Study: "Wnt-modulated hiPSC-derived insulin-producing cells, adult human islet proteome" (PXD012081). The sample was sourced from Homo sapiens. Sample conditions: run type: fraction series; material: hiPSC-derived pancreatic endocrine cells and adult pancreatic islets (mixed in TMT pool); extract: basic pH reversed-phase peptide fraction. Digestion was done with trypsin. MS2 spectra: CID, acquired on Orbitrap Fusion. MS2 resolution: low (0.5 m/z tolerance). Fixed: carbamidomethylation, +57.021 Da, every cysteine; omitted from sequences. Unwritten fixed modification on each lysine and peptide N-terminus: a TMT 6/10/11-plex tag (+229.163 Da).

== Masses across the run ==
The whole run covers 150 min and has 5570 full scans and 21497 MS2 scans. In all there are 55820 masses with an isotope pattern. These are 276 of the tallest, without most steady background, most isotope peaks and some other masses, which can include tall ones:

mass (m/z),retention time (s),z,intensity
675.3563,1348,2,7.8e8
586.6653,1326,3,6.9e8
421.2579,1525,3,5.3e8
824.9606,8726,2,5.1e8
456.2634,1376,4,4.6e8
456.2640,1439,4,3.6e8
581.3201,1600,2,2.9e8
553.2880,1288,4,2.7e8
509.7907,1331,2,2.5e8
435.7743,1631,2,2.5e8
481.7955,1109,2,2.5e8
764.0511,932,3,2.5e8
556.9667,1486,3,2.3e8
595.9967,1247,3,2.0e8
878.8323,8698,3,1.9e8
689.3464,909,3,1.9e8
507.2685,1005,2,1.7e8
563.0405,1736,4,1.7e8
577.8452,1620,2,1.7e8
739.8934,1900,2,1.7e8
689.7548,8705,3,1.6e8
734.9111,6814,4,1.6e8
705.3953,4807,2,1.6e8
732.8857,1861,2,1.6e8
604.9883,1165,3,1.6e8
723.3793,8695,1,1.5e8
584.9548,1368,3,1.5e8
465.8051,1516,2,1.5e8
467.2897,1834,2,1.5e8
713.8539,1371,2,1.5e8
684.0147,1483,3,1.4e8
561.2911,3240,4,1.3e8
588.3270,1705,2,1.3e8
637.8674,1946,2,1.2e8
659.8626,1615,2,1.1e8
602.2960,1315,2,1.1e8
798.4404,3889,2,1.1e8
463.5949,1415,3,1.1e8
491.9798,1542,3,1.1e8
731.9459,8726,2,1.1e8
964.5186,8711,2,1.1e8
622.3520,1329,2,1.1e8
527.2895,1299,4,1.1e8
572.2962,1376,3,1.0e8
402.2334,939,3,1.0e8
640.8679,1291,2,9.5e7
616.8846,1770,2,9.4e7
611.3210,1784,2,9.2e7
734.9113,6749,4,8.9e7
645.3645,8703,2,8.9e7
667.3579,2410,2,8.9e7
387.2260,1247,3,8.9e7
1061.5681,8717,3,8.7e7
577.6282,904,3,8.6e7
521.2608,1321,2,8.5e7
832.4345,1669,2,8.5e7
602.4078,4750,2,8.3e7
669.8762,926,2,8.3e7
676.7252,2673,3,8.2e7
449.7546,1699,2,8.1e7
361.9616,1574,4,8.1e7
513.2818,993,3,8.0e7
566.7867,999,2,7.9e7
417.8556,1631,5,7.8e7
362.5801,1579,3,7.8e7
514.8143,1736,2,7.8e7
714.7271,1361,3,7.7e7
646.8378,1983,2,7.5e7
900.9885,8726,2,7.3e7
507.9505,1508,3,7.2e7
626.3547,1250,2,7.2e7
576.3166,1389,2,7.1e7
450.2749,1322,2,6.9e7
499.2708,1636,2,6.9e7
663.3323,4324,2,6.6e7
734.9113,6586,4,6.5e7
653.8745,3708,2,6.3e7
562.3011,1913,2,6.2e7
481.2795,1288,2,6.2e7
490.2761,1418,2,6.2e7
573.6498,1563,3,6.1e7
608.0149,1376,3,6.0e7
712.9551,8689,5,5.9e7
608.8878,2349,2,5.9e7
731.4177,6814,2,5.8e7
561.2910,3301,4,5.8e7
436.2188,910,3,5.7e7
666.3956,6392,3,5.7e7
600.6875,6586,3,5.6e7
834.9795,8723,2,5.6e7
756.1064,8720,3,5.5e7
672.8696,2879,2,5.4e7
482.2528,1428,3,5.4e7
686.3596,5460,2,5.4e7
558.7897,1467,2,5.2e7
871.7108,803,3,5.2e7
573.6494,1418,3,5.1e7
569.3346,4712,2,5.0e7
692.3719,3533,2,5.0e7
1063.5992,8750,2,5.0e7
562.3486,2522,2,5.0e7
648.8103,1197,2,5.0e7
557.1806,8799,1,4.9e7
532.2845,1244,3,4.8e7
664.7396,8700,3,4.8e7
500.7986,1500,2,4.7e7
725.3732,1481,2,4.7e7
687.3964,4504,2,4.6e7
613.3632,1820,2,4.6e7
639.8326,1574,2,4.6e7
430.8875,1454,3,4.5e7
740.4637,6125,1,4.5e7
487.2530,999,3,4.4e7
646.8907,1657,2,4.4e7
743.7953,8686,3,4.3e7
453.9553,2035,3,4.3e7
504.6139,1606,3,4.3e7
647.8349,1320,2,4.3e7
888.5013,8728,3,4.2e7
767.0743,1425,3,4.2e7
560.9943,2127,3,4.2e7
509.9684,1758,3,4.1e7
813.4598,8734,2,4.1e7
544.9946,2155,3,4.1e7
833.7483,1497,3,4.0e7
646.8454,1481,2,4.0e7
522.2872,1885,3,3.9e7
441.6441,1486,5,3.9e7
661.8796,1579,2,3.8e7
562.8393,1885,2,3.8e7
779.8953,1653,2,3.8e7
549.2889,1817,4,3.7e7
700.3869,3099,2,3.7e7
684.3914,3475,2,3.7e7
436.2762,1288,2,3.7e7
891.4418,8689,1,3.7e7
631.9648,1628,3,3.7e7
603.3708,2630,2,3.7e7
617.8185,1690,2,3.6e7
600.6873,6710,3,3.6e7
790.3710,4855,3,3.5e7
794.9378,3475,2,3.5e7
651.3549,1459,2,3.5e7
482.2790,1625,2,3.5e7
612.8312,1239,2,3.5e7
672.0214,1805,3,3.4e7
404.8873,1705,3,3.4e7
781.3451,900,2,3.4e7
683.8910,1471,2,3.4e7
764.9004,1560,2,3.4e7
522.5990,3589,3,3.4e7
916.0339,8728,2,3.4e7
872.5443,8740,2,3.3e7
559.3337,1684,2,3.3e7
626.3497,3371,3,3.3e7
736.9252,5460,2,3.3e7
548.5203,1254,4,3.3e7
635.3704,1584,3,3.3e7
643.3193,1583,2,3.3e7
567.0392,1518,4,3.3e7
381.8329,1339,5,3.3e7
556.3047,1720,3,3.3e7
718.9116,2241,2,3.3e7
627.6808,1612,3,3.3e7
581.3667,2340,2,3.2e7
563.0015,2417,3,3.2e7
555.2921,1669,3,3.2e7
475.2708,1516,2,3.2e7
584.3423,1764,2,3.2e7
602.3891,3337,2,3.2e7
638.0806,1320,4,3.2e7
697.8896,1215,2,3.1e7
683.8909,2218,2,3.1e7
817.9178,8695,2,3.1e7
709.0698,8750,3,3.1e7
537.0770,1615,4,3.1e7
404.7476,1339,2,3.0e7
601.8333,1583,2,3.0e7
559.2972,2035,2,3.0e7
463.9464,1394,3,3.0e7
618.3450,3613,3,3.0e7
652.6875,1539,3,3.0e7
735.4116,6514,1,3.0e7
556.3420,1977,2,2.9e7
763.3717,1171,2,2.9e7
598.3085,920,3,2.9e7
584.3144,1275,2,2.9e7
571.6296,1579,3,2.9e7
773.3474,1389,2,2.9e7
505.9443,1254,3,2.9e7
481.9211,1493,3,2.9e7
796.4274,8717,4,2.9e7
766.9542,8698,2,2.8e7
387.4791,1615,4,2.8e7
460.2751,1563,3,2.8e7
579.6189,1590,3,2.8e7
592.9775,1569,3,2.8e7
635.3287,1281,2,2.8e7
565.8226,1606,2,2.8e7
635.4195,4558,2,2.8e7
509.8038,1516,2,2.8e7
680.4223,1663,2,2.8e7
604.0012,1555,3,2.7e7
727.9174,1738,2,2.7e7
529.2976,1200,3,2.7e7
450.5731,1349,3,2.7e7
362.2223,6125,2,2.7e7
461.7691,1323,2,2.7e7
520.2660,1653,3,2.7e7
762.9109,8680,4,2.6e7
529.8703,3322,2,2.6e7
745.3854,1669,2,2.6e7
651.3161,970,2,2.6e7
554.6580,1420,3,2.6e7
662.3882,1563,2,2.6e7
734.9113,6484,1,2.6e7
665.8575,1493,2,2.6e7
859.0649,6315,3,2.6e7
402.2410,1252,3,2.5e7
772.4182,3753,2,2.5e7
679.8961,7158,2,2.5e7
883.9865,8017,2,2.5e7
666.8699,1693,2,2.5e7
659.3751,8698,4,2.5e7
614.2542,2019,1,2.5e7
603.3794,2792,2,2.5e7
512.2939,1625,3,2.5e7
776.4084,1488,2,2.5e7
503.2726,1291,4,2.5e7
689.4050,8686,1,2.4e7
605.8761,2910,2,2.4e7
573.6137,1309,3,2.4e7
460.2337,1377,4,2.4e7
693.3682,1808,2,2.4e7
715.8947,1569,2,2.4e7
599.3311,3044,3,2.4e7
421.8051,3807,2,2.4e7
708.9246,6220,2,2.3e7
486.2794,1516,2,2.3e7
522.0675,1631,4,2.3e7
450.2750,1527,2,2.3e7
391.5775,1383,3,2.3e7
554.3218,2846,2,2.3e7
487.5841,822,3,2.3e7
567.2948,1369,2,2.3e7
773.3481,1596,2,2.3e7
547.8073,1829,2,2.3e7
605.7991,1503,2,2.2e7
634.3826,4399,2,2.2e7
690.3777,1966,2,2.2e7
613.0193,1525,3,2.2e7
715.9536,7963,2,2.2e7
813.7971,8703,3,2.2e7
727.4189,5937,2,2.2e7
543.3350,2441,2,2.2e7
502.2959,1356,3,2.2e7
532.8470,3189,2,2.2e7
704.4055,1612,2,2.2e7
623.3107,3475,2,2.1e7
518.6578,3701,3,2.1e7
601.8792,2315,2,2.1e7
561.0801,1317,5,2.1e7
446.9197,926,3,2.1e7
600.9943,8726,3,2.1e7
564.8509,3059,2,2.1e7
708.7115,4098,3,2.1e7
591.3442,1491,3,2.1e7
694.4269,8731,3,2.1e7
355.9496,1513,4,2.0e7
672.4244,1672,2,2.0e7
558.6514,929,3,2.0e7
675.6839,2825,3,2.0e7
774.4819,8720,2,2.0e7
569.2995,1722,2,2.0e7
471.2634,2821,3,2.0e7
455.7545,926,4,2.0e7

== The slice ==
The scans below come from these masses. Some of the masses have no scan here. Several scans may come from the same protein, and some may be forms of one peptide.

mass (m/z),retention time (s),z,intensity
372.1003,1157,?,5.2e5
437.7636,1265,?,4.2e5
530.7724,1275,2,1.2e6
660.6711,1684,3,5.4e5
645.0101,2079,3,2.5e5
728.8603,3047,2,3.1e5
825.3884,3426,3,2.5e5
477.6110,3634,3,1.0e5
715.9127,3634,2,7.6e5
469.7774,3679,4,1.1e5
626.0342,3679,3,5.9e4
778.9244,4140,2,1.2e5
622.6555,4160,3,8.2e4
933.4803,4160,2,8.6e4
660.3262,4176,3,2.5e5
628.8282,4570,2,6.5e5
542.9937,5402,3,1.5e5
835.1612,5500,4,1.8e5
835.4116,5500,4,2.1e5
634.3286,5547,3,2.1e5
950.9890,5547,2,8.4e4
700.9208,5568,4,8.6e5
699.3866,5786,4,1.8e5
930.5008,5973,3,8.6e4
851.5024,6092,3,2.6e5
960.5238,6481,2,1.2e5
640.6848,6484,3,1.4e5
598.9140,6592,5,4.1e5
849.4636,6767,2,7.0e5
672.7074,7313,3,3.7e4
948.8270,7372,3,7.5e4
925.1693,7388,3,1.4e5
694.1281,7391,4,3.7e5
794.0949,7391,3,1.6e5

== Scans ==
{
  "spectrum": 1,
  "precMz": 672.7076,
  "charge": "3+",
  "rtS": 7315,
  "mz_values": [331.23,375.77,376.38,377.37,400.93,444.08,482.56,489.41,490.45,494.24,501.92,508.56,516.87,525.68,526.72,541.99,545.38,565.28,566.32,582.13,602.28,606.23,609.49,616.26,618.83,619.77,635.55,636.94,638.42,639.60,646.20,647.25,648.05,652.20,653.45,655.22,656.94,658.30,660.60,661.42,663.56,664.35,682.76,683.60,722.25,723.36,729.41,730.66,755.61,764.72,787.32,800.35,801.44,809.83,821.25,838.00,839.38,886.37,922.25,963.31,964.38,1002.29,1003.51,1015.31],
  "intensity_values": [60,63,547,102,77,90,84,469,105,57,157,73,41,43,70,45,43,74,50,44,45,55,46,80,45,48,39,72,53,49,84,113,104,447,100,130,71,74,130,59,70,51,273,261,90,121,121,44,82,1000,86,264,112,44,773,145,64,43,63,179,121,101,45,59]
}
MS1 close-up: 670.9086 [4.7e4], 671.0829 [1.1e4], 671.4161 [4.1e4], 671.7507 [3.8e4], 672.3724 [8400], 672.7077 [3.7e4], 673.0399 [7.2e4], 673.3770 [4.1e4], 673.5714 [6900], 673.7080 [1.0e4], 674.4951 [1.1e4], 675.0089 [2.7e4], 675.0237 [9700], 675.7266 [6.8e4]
Likeliest peptide: DVTALAYSQDAYLK
Assignment confidence: high, 99%
Source protein: Rho GTPase-activating protein 21 (ARHGAP21, Q5T5U3)
Labelled peaks: 376.38 = y1; 377.37 = y1 iso1; 444.08 = b2; 482.56 = b7²⁺; 489.41 = y2; 490.45 = y2 iso1; 525.68 = b8²⁺; 545.38 = b3; 616.26 = b4; 647.25 = b10²⁺; 652.20 = y3; 682.76 = b11²⁺; 723.36 = y4; 729.41 = b5; 764.72 = b12²⁺; 787.32 = y12²⁺; 800.35 = b6; 801.44 = b6 iso1; 821.25 = b13²⁺; 963.31 = b7; 964.38 = b7 iso1

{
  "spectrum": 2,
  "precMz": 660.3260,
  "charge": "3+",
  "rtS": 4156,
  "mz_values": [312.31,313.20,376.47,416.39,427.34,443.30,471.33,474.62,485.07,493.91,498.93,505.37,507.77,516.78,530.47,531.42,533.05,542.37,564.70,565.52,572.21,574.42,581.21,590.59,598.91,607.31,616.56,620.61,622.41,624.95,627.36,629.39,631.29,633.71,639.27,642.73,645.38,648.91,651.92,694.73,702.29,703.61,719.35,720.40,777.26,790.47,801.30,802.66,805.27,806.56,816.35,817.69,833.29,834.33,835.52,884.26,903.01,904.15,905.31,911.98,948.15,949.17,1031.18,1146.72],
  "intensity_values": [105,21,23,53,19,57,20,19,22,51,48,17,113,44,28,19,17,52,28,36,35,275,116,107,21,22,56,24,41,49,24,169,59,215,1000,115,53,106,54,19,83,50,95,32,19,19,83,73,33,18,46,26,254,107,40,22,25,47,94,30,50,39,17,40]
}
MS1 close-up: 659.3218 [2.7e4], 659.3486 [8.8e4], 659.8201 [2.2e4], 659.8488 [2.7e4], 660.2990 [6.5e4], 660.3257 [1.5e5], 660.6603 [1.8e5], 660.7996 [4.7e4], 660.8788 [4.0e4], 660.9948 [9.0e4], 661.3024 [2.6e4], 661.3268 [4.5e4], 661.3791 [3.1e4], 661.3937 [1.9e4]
Likeliest peptide: NVFENPTM(+15.99)VQFDHR
Assignment confidence: high, 99%
Source protein: Heme A synthase COX15 (COX15, Q7KZN9)
Labelled peaks: 312.31 = y2; 443.30 = b2; 581.21 = b8-H2O²⁺ or b8-NH3²⁺; 639.27 = b9²⁺; 702.29 = y5; 719.35 = b4; 720.40 = b4 iso1; 801.30 = y6; 833.29 = b5; 834.33 = b5 iso1; 903.01 = b13²⁺; 1146.72 = y9

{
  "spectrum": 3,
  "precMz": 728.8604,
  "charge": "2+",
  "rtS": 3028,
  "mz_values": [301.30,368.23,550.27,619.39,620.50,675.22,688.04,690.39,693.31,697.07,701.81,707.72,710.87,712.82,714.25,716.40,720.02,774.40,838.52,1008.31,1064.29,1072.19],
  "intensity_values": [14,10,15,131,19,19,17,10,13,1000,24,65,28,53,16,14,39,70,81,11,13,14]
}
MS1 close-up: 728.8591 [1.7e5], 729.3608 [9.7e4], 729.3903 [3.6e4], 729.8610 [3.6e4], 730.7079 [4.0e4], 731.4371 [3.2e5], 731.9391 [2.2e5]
Likeliest peptide: VM(+15.99)SCDSFPIR
Assignment confidence: low, 60%
Source protein: Zinc finger CCCH-type antiviral protein 1 (ZC3HAV1, Q7Z2W4), if the peptide is right
Labelled peaks: 619.39 = y5; 620.50 = y5 iso1; 720.02 = prec-H2O²⁺; 838.52 = b5

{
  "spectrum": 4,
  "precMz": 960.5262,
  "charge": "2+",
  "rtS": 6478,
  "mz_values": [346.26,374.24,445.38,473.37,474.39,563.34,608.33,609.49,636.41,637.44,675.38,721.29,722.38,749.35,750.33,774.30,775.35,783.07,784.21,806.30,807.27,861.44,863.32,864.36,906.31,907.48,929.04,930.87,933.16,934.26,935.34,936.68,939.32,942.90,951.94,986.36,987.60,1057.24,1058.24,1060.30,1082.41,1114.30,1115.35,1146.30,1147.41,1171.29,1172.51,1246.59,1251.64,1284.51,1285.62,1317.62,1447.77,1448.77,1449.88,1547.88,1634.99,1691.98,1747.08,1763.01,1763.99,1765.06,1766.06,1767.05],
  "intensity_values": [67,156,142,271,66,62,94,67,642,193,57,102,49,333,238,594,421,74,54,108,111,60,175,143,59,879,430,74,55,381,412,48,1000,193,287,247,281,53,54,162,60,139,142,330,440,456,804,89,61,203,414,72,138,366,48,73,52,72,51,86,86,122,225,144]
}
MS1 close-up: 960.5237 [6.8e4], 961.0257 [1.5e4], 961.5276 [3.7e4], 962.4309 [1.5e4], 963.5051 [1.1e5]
Likeliest peptide: GSVYIGGAPDVATLTGGR
Assignment confidence: high, 99%
Source protein: Basement membrane-specific heparan sulfate proteoglycan core protein (HSPG2, P98160)
Labelled peaks: 346.26 = a2; 374.24 = b2; 445.38 = y9²⁺ or a3; 473.37 = b3; 474.39 = b3 iso1; 608.33 = a4; 636.41 = b4; 637.44 = b4 iso1; 675.38 = y7; 721.29 = a5; 749.35 = b5; 774.30 = y8; 806.30 = b6; 863.32 = b7; 906.31 = a8; 934.26 = b8; 986.36 = y10; 1057.24 = y11; 1114.30 = y12; 1146.30 = b10; 1171.29 = y13; 1284.51 = y14; 1447.77 = y15

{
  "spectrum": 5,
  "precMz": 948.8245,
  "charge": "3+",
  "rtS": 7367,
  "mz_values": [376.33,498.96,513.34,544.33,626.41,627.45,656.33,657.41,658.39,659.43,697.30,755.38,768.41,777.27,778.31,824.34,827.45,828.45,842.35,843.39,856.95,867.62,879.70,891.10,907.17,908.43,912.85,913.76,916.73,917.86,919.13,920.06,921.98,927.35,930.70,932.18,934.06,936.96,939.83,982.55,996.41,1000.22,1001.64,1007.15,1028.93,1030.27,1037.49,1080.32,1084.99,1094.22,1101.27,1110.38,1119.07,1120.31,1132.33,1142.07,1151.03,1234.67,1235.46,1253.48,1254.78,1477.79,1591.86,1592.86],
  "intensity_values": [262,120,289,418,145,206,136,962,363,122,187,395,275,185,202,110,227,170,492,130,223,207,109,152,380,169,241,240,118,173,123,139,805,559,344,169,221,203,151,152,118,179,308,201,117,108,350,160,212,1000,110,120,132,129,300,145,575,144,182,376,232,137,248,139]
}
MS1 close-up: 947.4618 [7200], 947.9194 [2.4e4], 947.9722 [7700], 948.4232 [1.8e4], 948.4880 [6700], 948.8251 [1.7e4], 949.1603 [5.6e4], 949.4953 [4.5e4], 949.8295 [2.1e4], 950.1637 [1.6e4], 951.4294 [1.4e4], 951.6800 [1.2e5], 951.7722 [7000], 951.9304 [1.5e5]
Likeliest peptide: CSATGSPTPTLEW(+15.99)TGGPGGQLPAK
Assignment confidence: very low, 15%
Competing matches: CSATGSPTP(+15.99)TLEWTGGPGGQLPAK (very low, 10%); CSATGSP(+15.99)TPTLEWTGGPGGQLPAK (very low, 10%)
The doubt is over which residue is modified.
Source protein: Basement membrane-specific heparan sulfate proteoglycan core protein (HSPG2, P98160), if the peptide is right
Labelled peaks for the leading candidate: 376.33 = y1; 498.96 = y8²⁺; 544.33 = y3; 657.41 = y4; 658.39 = y4 iso1; 768.41 = y5-NH3; 842.35 = y6; 843.39 = y6 iso1; 927.35 = y16²⁺; 996.41 = y8; 1094.22 = b20²⁺; 1110.38 = y10; 1142.07 = b21-H2O²⁺; 1151.03 = b21²⁺; 1235.46 = b23²⁺

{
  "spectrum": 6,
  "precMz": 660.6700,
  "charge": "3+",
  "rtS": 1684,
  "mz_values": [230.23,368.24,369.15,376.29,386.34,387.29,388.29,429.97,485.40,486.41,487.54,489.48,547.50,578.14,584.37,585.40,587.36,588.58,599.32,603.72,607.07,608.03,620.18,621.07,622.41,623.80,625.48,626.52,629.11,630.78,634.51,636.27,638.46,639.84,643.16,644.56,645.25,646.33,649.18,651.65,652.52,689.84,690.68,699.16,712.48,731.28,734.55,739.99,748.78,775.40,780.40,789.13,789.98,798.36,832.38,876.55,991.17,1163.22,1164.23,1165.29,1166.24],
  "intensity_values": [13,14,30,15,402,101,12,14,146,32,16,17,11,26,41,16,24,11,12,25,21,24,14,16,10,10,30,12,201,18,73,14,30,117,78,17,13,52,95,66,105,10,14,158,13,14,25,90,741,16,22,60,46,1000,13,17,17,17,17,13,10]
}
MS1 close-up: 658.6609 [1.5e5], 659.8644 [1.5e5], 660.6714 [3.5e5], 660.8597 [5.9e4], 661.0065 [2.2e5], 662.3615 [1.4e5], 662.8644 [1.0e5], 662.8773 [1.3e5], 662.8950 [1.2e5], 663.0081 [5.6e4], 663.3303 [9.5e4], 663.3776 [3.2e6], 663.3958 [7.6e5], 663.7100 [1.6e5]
Likeliest peptide: AASQSTTDYNQVVPNR
Assignment confidence: fairly high, 90%
Source protein: Rho GTPase-activating protein 21 (ARHGAP21, Q5T5U3)
Labelled peaks: 386.34 = y3; 387.29 = y3 iso1; 485.40 = y4; 486.41 = y4 iso1; 578.14 = b9²⁺; 584.37 = y5; 585.40 = y5 iso1; 587.36 = b4; 603.72 = y10²⁺; 699.16 = b11²⁺; 748.78 = b12²⁺; 789.13 = b13-H2O²⁺; 798.36 = b13²⁺

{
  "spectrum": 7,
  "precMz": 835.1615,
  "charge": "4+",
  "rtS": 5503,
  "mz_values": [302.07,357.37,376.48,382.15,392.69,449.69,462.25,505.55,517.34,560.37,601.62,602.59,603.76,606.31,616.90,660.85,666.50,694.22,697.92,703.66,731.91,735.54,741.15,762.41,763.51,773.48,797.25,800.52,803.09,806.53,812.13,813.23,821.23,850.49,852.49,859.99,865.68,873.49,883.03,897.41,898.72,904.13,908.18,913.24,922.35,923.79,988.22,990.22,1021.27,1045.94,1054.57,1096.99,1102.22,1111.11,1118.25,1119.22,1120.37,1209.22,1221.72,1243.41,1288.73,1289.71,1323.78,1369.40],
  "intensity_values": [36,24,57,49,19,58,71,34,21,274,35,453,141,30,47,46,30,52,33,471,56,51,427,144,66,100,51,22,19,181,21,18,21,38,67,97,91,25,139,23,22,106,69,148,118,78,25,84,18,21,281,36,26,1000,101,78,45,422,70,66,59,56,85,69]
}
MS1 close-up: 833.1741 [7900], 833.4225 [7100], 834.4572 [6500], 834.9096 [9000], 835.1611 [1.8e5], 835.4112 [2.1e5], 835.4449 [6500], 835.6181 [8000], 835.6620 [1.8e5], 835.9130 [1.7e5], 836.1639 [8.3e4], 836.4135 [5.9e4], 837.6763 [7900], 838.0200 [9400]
Likeliest peptide: VGPYHNPQETYHYYQLPVCCPEK
Assignment confidence: high, 99%
Source protein: Transmembrane 9 superfamily member 1 (TM9SF1, O15321)
Labelled peaks: 602.59 = y3 or y12-H2O³⁺; 741.15 = b16³⁺; 762.41 = y4; 763.51 = y4 iso1; 773.48 = b17³⁺; 806.53 = b18³⁺; 897.41 = b6; 922.35 = y5; 990.22 = b14²⁺; 1118.25 = y7; 1119.22 = y7 iso1; 1288.73 = b19²⁺

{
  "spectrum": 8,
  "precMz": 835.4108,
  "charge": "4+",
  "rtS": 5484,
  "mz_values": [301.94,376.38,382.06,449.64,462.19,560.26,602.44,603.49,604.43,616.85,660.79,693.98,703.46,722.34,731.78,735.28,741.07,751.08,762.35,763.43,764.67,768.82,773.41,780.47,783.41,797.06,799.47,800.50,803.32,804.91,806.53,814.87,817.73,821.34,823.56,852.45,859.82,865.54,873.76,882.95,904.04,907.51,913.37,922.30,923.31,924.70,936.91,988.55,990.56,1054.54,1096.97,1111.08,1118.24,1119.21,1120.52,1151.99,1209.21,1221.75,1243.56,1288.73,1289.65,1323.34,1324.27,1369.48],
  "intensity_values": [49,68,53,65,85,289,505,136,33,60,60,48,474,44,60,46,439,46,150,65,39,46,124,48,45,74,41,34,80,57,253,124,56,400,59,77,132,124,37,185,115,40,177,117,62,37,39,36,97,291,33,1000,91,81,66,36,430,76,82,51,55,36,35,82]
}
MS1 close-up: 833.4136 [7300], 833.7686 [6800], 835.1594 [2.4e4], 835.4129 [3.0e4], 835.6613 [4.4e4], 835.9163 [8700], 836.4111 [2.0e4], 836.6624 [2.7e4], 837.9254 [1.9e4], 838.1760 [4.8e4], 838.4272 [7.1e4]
Relative to scan 7, the neutral mass is about 1.00 Da heavier. Recurring here: scan 7's b14²⁺, b16³⁺, b17³⁺, b18³⁺, y4, y5 and y7.
Likeliest peptide: VGPYHN(+0.98)PQETYHYYQLPVCCPEK
Assignment confidence: low, 55%
Competing matches: VGPYHNPQ(+0.98)ETYHYYQLPVCCPEK (very low, 15%)
The doubt is over which residue is modified.
Source protein: Transmembrane 9 superfamily member 1 (TM9SF1, O15321), if the peptide is right
Labelled peaks for the leading candidate: 376.38 = y1; 449.64 = b6²⁺; 462.19 = y5²⁺; 602.44 = y3; 603.49 = y3 iso1; 703.46 = b15³⁺; 741.07 = b16³⁺; 762.35 = y4; 763.43 = y4 iso1; 773.41 = b17³⁺; 783.41 = b5; 806.53 = b18³⁺; 859.82 = b19³⁺; 913.37 = b20³⁺; 922.30 = y5; 923.31 = y5 iso1; 990.56 = b14²⁺; 1054.54 = b15²⁺; 1111.08 = b16²⁺; 1118.24 = y7; 1119.21 = y7 iso1; 1209.21 = b18²⁺; 1369.48 = b20²⁺

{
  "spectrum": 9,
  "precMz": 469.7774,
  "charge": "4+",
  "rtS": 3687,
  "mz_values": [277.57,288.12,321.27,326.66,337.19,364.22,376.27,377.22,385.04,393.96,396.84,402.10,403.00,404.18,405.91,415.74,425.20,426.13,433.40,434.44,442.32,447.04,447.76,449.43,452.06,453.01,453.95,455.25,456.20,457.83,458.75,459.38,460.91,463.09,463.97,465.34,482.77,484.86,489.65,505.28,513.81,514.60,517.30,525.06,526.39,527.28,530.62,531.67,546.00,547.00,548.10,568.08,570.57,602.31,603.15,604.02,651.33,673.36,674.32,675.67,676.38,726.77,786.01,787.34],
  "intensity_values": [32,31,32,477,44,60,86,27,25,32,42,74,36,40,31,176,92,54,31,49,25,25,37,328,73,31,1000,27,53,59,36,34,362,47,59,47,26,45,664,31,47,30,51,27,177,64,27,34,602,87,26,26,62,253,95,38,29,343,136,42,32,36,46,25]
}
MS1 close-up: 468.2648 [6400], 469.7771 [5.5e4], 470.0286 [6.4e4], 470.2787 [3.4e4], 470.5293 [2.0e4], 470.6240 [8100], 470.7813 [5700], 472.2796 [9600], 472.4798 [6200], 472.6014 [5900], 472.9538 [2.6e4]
Likeliest peptide: DKQM(+15.99)LLFTHIR
Assignment confidence: high, 99%
Source protein: E3 ubiquitin-protein ligase HUWE1 (HUWE1, Q7Z6Z7)
Labelled peaks: 288.12 = y2; 415.74 = b3²⁺; 425.20 = y3; 489.65 = b4²⁺; 526.39 = y4; 527.28 = y4 iso1; 546.00 = b5²⁺; 602.31 = b6²⁺; 673.36 = y5; 674.32 = y5 iso1

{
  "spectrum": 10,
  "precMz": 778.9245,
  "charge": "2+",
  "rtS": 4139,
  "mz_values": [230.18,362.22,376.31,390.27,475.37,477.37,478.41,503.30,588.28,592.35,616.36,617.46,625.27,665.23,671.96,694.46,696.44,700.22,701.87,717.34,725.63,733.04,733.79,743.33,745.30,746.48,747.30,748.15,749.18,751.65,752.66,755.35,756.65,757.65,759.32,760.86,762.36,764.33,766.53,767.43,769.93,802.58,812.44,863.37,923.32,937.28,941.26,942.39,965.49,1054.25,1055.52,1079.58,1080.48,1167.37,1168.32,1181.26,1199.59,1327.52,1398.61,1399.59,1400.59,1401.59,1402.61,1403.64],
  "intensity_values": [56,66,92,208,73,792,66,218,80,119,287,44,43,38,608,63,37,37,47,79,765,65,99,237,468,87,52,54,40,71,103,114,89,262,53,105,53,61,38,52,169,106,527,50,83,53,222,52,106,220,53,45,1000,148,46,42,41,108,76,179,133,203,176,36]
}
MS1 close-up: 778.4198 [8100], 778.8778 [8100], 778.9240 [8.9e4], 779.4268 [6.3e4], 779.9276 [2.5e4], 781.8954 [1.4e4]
Likeliest peptide: CLLEGYDTK
Assignment confidence: high, 99%
Source protein: EEIG family member 2 (EEIG2, Q5T8I3) (or a close relative)
Labelled peaks: 362.22 = a1; 376.31 = y1; 390.27 = b1; 475.37 = a2; 477.37 = y2; 478.41 = y2 iso1; 503.30 = b2; 588.28 = a3; 592.35 = y3; 616.36 = b3; 617.46 = b3 iso1; 717.34 = a4; 745.30 = b4; 746.48 = b4 iso1; 755.35 = y4; 769.93 = prec-H2O²⁺; 802.58 = b5; 812.44 = y5; 923.32 = y6-H2O; 941.26 = y6; 942.39 = y6 iso1; 965.49 = b6; 1080.48 = b7; 1167.37 = y8; 1168.32 = y8 iso1

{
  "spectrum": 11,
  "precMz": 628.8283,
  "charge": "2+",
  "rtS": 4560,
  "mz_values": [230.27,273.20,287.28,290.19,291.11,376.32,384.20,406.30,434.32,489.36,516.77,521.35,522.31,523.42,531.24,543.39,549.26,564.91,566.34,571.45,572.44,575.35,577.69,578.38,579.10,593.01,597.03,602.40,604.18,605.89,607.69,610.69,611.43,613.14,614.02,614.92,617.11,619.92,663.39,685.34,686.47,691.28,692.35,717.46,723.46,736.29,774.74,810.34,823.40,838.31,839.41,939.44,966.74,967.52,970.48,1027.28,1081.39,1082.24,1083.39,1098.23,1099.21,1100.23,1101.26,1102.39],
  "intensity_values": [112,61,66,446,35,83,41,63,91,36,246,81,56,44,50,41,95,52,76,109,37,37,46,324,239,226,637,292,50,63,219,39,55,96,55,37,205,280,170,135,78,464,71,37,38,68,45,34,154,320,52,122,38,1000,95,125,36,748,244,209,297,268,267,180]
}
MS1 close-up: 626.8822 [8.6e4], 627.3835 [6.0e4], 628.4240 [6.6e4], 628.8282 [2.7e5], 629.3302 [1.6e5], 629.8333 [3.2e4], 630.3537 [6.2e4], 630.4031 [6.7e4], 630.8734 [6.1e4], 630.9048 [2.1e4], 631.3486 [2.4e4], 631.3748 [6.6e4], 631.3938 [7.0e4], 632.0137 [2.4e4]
Likeliest peptide: GFSGIFEDR
Assignment confidence: high, 99%
Source protein: Platelet-derived growth factor receptor beta (PDGFRB, P09619)
Labelled peaks: 273.20 = y2-NH3; 287.28 = b1; 290.19 = y2; 406.30 = a2; 434.32 = b2; 521.35 = b3; 549.26 = y4-NH3; 566.34 = y4; 578.38 = b4; 619.92 = prec-H2O²⁺; 663.39 = a5; 691.28 = b5; 692.35 = b5 iso1; 736.29 = y6; 823.40 = y7; 838.31 = b6; 839.41 = b6 iso1; 967.52 = b7; 970.48 = y8

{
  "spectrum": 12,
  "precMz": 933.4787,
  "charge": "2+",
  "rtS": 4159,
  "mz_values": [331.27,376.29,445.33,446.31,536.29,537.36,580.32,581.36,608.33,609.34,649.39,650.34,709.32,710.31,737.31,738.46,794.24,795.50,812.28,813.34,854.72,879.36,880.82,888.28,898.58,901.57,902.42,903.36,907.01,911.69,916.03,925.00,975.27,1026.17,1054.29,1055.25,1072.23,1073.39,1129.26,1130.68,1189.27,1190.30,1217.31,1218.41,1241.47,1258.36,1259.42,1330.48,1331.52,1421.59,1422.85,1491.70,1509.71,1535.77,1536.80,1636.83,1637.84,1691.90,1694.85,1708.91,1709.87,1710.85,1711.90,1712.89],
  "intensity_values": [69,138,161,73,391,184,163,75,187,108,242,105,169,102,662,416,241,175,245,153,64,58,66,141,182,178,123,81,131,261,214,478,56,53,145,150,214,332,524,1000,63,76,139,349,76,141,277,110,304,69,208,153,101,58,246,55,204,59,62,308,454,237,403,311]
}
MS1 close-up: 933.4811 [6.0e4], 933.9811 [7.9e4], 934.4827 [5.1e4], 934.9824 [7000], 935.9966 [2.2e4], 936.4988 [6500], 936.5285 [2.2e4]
Likeliest peptide: TNYEGPYYICK
Assignment confidence: high, 99%
Source protein: Zinc finger CCCH domain-containing protein 7A (ZC3H7A, Q8IWR0)
Labelled peaks: 331.27 = b1; 376.29 = y1; 445.33 = b2; 536.29 = y2; 537.36 = y2 iso1; 580.32 = a3; 608.33 = b3; 649.39 = y3; 650.34 = y3 iso1; 709.32 = a4; 737.31 = b4; 794.24 = b5; 812.28 = y4; 813.34 = y4 iso1; 975.27 = y5; 1054.29 = b7; 1129.26 = y7; 1217.31 = b8; 1241.47 = y8-NH3; 1258.36 = y8; 1330.48 = b9; 1421.59 = y9; 1535.77 = y10

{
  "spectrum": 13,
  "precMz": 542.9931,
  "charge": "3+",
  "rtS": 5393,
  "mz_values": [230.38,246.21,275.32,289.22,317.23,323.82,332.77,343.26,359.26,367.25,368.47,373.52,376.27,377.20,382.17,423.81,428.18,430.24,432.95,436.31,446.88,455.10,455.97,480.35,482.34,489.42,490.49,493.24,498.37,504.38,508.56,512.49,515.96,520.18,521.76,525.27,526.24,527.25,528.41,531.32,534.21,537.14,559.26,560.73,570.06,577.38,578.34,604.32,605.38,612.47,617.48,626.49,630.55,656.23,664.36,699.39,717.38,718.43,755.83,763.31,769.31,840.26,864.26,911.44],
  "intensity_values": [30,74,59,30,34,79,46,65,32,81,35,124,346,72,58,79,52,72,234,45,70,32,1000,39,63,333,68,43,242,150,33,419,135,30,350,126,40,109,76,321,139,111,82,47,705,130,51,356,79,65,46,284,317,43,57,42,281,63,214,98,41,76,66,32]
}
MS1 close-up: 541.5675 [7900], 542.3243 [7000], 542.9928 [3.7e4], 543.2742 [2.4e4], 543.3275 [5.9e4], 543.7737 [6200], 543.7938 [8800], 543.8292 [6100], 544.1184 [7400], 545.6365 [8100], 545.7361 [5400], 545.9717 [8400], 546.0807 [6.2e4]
Likeliest peptide: HPLSVM(+15.99)LDLK
Assignment confidence: high, 99%
Source protein: THO complex subunit 5 (THOC5, Q13769)
Labelled peaks: 367.25 = b1; 373.52 = b5-H2O²⁺; 376.27 = y1; 377.20 = y1 iso1; 432.95 = y5²⁺; 436.31 = a2; 455.97 = b6²⁺; 482.34 = y6²⁺; 489.42 = y2; 490.49 = y2 iso1; 512.49 = b7²⁺; 537.14 = prec-H2O³⁺; 559.26 = b3-H2O; 570.06 = b8²⁺; 577.38 = b3; 578.34 = b3 iso1; 604.32 = y3; 605.38 = y3 iso1; 626.49 = b9²⁺; 630.55 = y9²⁺; 664.36 = b4; 717.38 = y4; 718.43 = y4 iso1; 763.31 = b5

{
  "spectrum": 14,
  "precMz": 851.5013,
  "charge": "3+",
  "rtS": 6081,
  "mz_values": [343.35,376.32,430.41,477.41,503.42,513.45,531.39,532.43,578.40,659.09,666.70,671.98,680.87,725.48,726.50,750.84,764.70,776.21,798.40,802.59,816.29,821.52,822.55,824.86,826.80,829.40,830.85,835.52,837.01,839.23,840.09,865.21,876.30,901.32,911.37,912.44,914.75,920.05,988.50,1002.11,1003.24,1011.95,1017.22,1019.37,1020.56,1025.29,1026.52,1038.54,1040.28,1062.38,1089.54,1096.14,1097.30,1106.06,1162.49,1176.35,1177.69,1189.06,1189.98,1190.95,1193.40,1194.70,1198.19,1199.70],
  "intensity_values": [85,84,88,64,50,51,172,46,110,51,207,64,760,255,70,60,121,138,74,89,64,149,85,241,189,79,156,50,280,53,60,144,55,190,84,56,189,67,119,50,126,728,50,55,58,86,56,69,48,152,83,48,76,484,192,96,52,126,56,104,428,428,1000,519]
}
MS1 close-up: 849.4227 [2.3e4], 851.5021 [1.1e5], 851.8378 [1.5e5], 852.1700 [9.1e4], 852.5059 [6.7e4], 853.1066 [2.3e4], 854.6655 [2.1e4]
Likeliest peptide: LSTPSSVTKPANSVFTTK
Assignment confidence: high, 99%
Source protein: Zinc finger CCCH-type antiviral protein 1 (ZC3HAV1, Q7Z2W4)
Labelled peaks: 343.35 = b1; 376.32 = y1; 430.41 = b2; 477.41 = y2; 503.42 = a3; 531.39 = b3; 532.43 = b3 iso1; 578.40 = y3; 680.87 = b9²⁺; 725.48 = y4; 726.50 = y4 iso1; 764.70 = b11²⁺; 776.21 = y10²⁺; 802.59 = b6; 821.52 = b12²⁺; 826.80 = y11²⁺; 865.21 = b13²⁺; 876.30 = y12²⁺; 914.75 = b14²⁺; 988.50 = b15²⁺; 1011.95 = y15²⁺; 1038.54 = b16²⁺; 1062.38 = y16²⁺; 1089.54 = b17²⁺; 1106.06 = y17²⁺

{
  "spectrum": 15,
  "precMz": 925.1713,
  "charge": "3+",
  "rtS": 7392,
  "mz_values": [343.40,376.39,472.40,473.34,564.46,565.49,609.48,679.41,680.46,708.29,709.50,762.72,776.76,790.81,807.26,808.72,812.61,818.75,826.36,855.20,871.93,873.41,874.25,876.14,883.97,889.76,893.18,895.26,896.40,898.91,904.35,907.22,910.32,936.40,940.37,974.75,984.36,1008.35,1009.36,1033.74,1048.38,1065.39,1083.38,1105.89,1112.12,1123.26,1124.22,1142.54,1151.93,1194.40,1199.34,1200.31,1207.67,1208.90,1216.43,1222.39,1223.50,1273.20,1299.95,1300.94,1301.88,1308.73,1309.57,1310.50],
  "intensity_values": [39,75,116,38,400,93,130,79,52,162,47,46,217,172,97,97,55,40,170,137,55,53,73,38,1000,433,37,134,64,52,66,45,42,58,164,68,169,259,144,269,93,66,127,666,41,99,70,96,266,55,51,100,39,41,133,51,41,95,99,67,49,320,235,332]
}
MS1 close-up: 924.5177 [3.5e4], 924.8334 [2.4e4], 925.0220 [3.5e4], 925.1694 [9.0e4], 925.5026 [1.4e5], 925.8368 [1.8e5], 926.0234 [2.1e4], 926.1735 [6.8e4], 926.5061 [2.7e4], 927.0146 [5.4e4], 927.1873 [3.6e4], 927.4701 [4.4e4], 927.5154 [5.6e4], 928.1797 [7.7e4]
Likeliest peptide: LEHVVEEEKVDISEDGMK
Assignment confidence: high, 99%
Source protein: Replication factor C subunit 5 (RFC5, P40937)
Labelled peaks: 472.40 = b2; 473.34 = b2 iso1; 564.46 = y3; 565.49 = y3 iso1; 609.48 = b3; 679.41 = y4; 708.29 = b4; 776.76 = b9²⁺; 790.81 = y10²⁺; 807.26 = b5; 826.36 = b10²⁺; 855.20 = y11²⁺; 883.97 = b11²⁺; 895.26 = y6; 896.40 = y6 iso1; 936.40 = b6; 940.37 = b12²⁺; 984.36 = y13²⁺; 1008.35 = y7; 1009.36 = y7 iso1; 1033.74 = y14²⁺; 1048.38 = b14²⁺ or b7-NH3; 1065.39 = b7; 1083.38 = y15²⁺; 1105.89 = b15²⁺; 1123.26 = y8; 1124.22 = y8 iso1; 1142.54 = y16-H2O²⁺; 1151.93 = y16²⁺; 1194.40 = b8; 1216.43 = y17²⁺; 1222.39 = y9; 1223.50 = y9 iso1

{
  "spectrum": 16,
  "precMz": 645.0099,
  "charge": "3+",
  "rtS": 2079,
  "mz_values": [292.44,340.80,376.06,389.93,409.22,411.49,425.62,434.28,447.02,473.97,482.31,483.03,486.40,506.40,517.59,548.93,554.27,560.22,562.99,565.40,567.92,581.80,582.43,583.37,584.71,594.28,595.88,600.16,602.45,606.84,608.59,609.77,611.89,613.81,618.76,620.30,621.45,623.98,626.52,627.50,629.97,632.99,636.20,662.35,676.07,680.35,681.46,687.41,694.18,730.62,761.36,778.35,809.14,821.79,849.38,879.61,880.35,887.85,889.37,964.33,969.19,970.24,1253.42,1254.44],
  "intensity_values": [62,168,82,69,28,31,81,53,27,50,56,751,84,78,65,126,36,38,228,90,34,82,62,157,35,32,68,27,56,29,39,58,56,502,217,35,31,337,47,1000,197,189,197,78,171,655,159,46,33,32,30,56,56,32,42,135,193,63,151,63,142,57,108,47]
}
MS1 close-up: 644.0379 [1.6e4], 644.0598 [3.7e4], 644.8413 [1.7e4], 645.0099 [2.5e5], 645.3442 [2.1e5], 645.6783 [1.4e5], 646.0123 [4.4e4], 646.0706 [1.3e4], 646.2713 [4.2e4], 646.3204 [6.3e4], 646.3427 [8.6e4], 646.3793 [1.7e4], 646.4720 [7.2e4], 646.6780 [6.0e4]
Likeliest peptide: RPVPVADCEPPPVDR
Assignment confidence: high, 98%
Source protein: GRB2-associated-binding protein 1 (GAB1, Q13480)
Labelled peaks: 425.62 = b6²⁺; 483.03 = b7²⁺ or b2; 486.40 = y4; 562.99 = b8²⁺; 565.40 = b3-NH3 or y5-H2O; 582.43 = b3; 583.37 = y5; 627.50 = b9²⁺ or y11²⁺; 676.07 = b10²⁺ or y12²⁺; 680.35 = y6; 681.46 = y6 iso1; 761.36 = b5-NH3; 778.35 = b5; 849.38 = b6; 880.35 = b14²⁺; 964.33 = b7; 969.19 = y8; 970.24 = y8 iso1; 1253.42 = b9

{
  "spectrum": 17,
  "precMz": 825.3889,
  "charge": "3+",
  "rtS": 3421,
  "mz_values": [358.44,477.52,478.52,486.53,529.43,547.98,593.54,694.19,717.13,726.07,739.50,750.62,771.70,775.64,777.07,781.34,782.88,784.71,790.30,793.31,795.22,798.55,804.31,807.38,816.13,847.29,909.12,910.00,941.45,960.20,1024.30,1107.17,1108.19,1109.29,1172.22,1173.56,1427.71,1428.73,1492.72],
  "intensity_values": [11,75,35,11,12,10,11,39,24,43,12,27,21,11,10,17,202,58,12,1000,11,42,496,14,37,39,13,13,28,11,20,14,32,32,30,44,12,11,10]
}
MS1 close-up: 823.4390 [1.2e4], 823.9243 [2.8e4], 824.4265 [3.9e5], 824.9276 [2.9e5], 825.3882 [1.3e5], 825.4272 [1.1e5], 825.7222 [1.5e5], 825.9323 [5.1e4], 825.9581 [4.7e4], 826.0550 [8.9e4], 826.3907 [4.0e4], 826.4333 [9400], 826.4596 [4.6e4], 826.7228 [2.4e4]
Likeliest peptide: M(+15.99)TDTERDQIDQDAQIFM(+15.99)R
Assignment confidence: fairly high, 90%
Source protein: Syntaxin-18 (STX18, Q9P2W9)
Labelled peaks: 694.19 = b4; 726.07 = b10²⁺; 847.29 = b12²⁺; 941.45 = y15²⁺; 1024.30 = y8

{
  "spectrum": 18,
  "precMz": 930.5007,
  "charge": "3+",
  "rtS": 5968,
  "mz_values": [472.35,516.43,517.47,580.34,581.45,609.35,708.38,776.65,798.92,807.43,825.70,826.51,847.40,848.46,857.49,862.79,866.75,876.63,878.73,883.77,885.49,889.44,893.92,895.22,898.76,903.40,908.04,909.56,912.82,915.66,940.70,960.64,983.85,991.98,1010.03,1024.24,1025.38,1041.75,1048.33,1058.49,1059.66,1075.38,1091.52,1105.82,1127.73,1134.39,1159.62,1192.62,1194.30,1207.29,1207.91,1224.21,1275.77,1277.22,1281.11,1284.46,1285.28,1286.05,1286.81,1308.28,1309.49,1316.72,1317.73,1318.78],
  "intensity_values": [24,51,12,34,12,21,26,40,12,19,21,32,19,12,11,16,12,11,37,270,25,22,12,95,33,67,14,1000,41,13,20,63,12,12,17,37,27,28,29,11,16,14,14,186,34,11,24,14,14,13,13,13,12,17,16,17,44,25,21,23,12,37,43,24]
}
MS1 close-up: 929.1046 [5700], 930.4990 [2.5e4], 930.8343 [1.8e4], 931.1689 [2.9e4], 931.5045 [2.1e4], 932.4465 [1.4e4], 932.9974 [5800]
Against scan 15, this peptide measures about 15.99 Da heavier. Recurring here: that scan's b2, b3, b4, b9²⁺, b11²⁺ and b15²⁺. Shifted by that mass, divided by the ion's charge: that scan's y3 to 580.34, y14²⁺ to 1041.75, y16²⁺ to 1159.62.
Likeliest peptide: LEHVVEEEKVDISEDGM(+15.99)K
Assignment confidence: high, 99%
Source protein: Replication factor C subunit 5 (RFC5, P40937)
Labelled peaks: 472.35 = b2; 580.34 = y3; 581.45 = y3 iso1; 609.35 = b3; 708.38 = b4; 776.65 = b9²⁺; 883.77 = b11²⁺; 1041.75 = y14²⁺; 1048.33 = b14²⁺; 1105.82 = b15²⁺; 1159.62 = y16²⁺

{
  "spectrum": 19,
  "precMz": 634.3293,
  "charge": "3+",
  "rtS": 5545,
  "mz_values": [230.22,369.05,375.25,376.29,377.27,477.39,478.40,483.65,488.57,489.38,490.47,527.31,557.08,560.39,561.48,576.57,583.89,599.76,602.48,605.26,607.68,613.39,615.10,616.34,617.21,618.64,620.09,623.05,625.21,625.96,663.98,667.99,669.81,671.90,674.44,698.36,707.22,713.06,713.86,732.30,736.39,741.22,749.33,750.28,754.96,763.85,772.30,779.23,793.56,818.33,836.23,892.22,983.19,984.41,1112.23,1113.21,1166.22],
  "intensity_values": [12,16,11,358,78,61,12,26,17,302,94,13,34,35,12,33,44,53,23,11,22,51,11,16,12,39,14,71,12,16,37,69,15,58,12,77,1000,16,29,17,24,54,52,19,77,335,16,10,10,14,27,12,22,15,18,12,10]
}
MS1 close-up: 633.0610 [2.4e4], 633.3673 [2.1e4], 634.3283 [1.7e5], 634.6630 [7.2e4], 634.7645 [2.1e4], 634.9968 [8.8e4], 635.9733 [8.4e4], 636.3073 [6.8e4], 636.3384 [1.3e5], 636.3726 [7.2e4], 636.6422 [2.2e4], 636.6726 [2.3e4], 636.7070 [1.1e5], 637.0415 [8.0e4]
Likeliest peptide: ENEFSFEDNAIK
Assignment confidence: high, 99%
Source protein: Chromodomain-helicase-DNA-binding protein 3 (CHD3, Q12873)
Labelled peaks: 376.29 = y1; 377.27 = y1 iso1; 489.38 = y2; 490.47 = y2 iso1; 560.39 = y3; 561.48 = y3 iso1; 707.22 = b10²⁺; 749.33 = b4; 750.28 = b4 iso1; 763.85 = b11²⁺

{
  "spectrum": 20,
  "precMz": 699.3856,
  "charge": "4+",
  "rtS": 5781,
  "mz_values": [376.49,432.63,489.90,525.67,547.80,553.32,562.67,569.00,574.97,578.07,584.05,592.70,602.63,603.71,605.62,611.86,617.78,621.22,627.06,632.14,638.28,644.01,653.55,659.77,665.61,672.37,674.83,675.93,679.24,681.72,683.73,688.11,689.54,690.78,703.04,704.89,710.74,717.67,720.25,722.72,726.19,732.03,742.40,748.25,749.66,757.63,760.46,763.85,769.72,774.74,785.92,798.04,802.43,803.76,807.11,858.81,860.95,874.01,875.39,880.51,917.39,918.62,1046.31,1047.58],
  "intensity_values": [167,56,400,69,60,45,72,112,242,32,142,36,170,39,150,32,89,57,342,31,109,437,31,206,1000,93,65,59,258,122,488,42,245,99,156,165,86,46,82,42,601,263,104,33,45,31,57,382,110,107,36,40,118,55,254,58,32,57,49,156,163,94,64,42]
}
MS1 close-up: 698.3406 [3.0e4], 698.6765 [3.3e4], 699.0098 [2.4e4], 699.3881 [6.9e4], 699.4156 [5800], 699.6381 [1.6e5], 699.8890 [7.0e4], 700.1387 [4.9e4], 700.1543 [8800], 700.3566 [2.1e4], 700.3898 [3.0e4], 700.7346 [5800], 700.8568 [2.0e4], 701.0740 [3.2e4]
Likeliest peptide: FKEGEVTTM(+15.99)NHEDLSLLK
Assignment confidence: high, 99%
Source protein: ATP-dependent RNA helicase SUPV3L1, mitochondrial (SUPV3L1, Q8IYB8)
Labelled peaks: 376.49 = y1; 574.97 = b6²⁺; 602.63 = y3; 603.71 = y3 iso1; 627.06 = b12³⁺; 689.54 = y4; 703.04 = b14³⁺; 732.03 = b15³⁺; 749.66 = b9²⁺; 769.72 = b16³⁺; 802.43 = y5; 917.39 = y6

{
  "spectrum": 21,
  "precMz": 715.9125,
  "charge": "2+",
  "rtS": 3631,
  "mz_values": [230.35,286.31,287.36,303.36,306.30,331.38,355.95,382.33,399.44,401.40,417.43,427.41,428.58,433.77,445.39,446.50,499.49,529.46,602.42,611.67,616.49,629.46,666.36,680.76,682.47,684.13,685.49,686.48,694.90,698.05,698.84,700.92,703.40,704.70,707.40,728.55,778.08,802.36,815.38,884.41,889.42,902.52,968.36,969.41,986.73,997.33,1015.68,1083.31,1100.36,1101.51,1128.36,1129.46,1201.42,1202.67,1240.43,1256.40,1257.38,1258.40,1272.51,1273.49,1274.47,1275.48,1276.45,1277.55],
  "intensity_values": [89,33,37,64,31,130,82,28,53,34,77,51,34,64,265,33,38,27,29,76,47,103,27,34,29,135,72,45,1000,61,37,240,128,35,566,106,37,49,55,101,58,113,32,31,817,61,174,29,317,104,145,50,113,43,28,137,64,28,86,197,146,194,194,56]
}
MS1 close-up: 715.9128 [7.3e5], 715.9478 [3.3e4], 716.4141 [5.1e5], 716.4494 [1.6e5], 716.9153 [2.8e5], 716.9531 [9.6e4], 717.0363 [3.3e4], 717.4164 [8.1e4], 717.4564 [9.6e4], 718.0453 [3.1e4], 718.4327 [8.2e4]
Likeliest peptide: TNPSVSSLLQR
Assignment confidence: high, 99%
Source protein: Gem-associated protein 4 (GEMIN4, P57678)
Labelled peaks: 286.31 = y2-NH3; 331.38 = b1; 399.44 = y3-NH3; 417.43 = a2; 427.41 = b2-H2O; 445.39 = b2; 446.50 = b2 iso1; 529.46 = y4; 616.49 = y5; 629.46 = b4; 685.49 = y6-H2O; 703.40 = y6; 707.40 = prec-H2O²⁺; 728.55 = b5; 815.38 = b6; 884.41 = b7-H2O; 902.52 = b7; 986.73 = y9; 1015.68 = b8; 1100.36 = y10; 1101.51 = y10 iso1

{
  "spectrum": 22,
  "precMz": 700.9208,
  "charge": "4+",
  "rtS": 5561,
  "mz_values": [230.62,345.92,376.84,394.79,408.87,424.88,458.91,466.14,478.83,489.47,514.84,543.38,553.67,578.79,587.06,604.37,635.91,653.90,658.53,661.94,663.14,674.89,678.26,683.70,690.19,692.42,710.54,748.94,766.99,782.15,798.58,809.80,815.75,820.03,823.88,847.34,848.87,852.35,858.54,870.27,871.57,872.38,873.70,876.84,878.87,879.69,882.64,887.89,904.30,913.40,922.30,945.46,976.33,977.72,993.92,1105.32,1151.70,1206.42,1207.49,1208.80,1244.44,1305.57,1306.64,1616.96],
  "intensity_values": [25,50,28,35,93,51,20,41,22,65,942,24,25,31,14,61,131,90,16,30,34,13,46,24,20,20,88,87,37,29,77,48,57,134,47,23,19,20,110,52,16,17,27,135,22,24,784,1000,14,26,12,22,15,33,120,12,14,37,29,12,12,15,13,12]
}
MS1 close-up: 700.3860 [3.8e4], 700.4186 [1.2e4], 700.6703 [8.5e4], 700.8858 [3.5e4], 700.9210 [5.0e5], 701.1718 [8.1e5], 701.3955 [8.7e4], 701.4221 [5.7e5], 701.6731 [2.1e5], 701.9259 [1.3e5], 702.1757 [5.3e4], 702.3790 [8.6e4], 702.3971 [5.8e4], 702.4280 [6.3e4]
Likeliest peptide: DLKPNGANILVTEEN(+0.98)KK
Assignment confidence: fairly high, 95%
Source protein: E3 ubiquitin-protein ligase HUWE1 (HUWE1, Q7Z6Z7)
Labelled peaks: 424.88 = y3²⁺; 489.47 = y4²⁺; 604.37 = y6²⁺; 653.90 = y7²⁺; 710.54 = y8²⁺; 766.99 = y9²⁺; 782.15 = y15³⁺; 798.58 = b3-NH3; 823.88 = y10²⁺; 887.89 = y12²⁺; 977.72 = y4; 993.92 = y14²⁺

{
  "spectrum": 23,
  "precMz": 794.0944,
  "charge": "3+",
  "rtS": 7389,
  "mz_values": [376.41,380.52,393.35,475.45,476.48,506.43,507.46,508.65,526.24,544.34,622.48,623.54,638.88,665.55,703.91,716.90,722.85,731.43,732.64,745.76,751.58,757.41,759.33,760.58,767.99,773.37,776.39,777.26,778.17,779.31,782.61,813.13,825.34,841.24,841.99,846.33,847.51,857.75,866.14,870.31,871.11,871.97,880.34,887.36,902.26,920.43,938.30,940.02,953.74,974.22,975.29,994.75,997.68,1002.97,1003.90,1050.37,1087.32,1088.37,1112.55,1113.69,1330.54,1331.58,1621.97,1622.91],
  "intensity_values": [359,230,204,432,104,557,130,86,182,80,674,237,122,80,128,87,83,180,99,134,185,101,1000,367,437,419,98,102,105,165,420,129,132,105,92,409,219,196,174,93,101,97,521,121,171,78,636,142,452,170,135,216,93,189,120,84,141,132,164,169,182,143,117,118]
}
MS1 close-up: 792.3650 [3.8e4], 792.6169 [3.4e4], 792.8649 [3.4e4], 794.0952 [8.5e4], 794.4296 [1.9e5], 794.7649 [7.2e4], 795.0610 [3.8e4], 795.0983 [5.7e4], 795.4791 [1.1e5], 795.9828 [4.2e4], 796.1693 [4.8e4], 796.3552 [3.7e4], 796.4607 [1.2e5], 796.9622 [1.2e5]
Likeliest peptide: YLPQDQLQDYQHFVK
Assignment confidence: high, 99%
Source protein: Protein Shroom4 (SHROOM4, Q9ULL8)
Labelled peaks: 376.41 = y1; 380.52 = y4²⁺; 393.35 = b1; 475.45 = y2; 476.48 = y2 iso1; 506.43 = b2; 507.46 = b2 iso1; 544.34 = b7²⁺; 622.48 = y3; 623.54 = y3 iso1; 703.91 = y9²⁺; 731.43 = b4; 759.33 = y4; 767.99 = y10²⁺; 825.34 = y11²⁺; 846.33 = b5; 847.51 = b5 iso1; 871.11 = b12-H2O²⁺; 880.34 = b12²⁺; 887.36 = y5; 938.30 = y13²⁺; 953.74 = b13²⁺; 1002.97 = b14²⁺; 1621.97 = b11; 1622.91 = b11 iso1

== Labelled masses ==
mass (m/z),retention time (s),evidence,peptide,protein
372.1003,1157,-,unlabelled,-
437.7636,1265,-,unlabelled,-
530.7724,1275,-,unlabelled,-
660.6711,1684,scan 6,AASQSTTDYNQVVPNR,ARHGAP21
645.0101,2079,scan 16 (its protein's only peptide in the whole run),RPVPVADCEPPPVDR,GAB1 (rests on one peptide)
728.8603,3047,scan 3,VM(+15.99)SCDSFPIR (uncertain),"ZC3HAV1, if the peptide is right"
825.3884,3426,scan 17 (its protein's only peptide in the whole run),M(+15.99)TDTERDQIDQDAQIFM(+15.99)R,STX18 (rests on one peptide)
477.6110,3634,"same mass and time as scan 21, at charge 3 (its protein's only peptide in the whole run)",TNPSVSSLLQR,GEMIN4 (rests on one peptide)
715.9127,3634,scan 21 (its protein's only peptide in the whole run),TNPSVSSLLQR,GEMIN4 (rests on one peptide)
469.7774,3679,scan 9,DKQM(+15.99)LLFTHIR,HUWE1
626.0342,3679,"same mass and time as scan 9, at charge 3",DKQM(+15.99)LLFTHIR,HUWE1
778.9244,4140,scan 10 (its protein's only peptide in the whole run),CLLEGYDTK,EEIG2 (or a close relative) (rests on one peptide)
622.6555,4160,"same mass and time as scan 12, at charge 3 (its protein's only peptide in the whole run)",TNYEGPYYICK,ZC3H7A (rests on one peptide)
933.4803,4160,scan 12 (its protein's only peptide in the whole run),TNYEGPYYICK,ZC3H7A (rests on one peptide)
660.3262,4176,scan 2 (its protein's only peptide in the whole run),NVFENPTM(+15.99)VQFDHR,COX15 (rests on one peptide)
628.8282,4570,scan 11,GFSGIFEDR,PDGFRB
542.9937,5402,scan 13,HPLSVM(+15.99)LDLK,THOC5
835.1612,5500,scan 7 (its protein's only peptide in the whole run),VGPYHNPQETYHYYQLPVCCPEK,TM9SF1 (rests on one peptide)
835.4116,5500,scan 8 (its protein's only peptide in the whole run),VGPYHN(+0.98)PQETYHYYQLPVCCPEK (uncertain),"TM9SF1, if the peptide is right (rests on one peptide)"
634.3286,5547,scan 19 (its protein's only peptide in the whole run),ENEFSFEDNAIK,CHD3 (rests on one peptide)
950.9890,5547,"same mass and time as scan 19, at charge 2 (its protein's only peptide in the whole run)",ENEFSFEDNAIK,CHD3 (rests on one peptide)
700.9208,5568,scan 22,DLKPNGANILVTEEN(+0.98)KK,HUWE1
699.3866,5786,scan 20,FKEGEVTTM(+15.99)NHEDLSLLK,SUPV3L1
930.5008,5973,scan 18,LEHVVEEEKVDISEDGM(+15.99)K,RFC5
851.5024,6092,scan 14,LSTPSSVTKPANSVFTTK,ZC3HAV1
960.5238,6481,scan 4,GSVYIGGAPDVATLTGGR,HSPG2
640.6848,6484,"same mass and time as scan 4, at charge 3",GSVYIGGAPDVATLTGGR,HSPG2
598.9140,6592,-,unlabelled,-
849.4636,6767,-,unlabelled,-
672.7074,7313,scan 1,DVTALAYSQDAYLK,ARHGAP21
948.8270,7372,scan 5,CSATGSPTPTLEW(+15.99)TGGPGGQLPAK (only a guess),"HSPG2, if the peptide is right"
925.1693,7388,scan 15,LEHVVEEEKVDISEDGMK,RFC5
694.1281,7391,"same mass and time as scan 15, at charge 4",LEHVVEEEKVDISEDGMK,RFC5
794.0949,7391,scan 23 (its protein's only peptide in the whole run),YLPQDQLQDYQHFVK,SHROOM4 (rests on one peptide)

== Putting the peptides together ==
- Scans 1 and 6: 2 peptides of Rho GTPase-activating protein 21 (ARHGAP21, Q5T5U3). These scans cover residues 171-184 and 417-432 of its 1958 residues.
- Scans 9 and 22: 2 peptides of E3 ubiquitin-protein ligase HUWE1 (HUWE1, Q7Z6Z7). These scans cover residues 252-262 and 4188-4204 of its 4374 residues.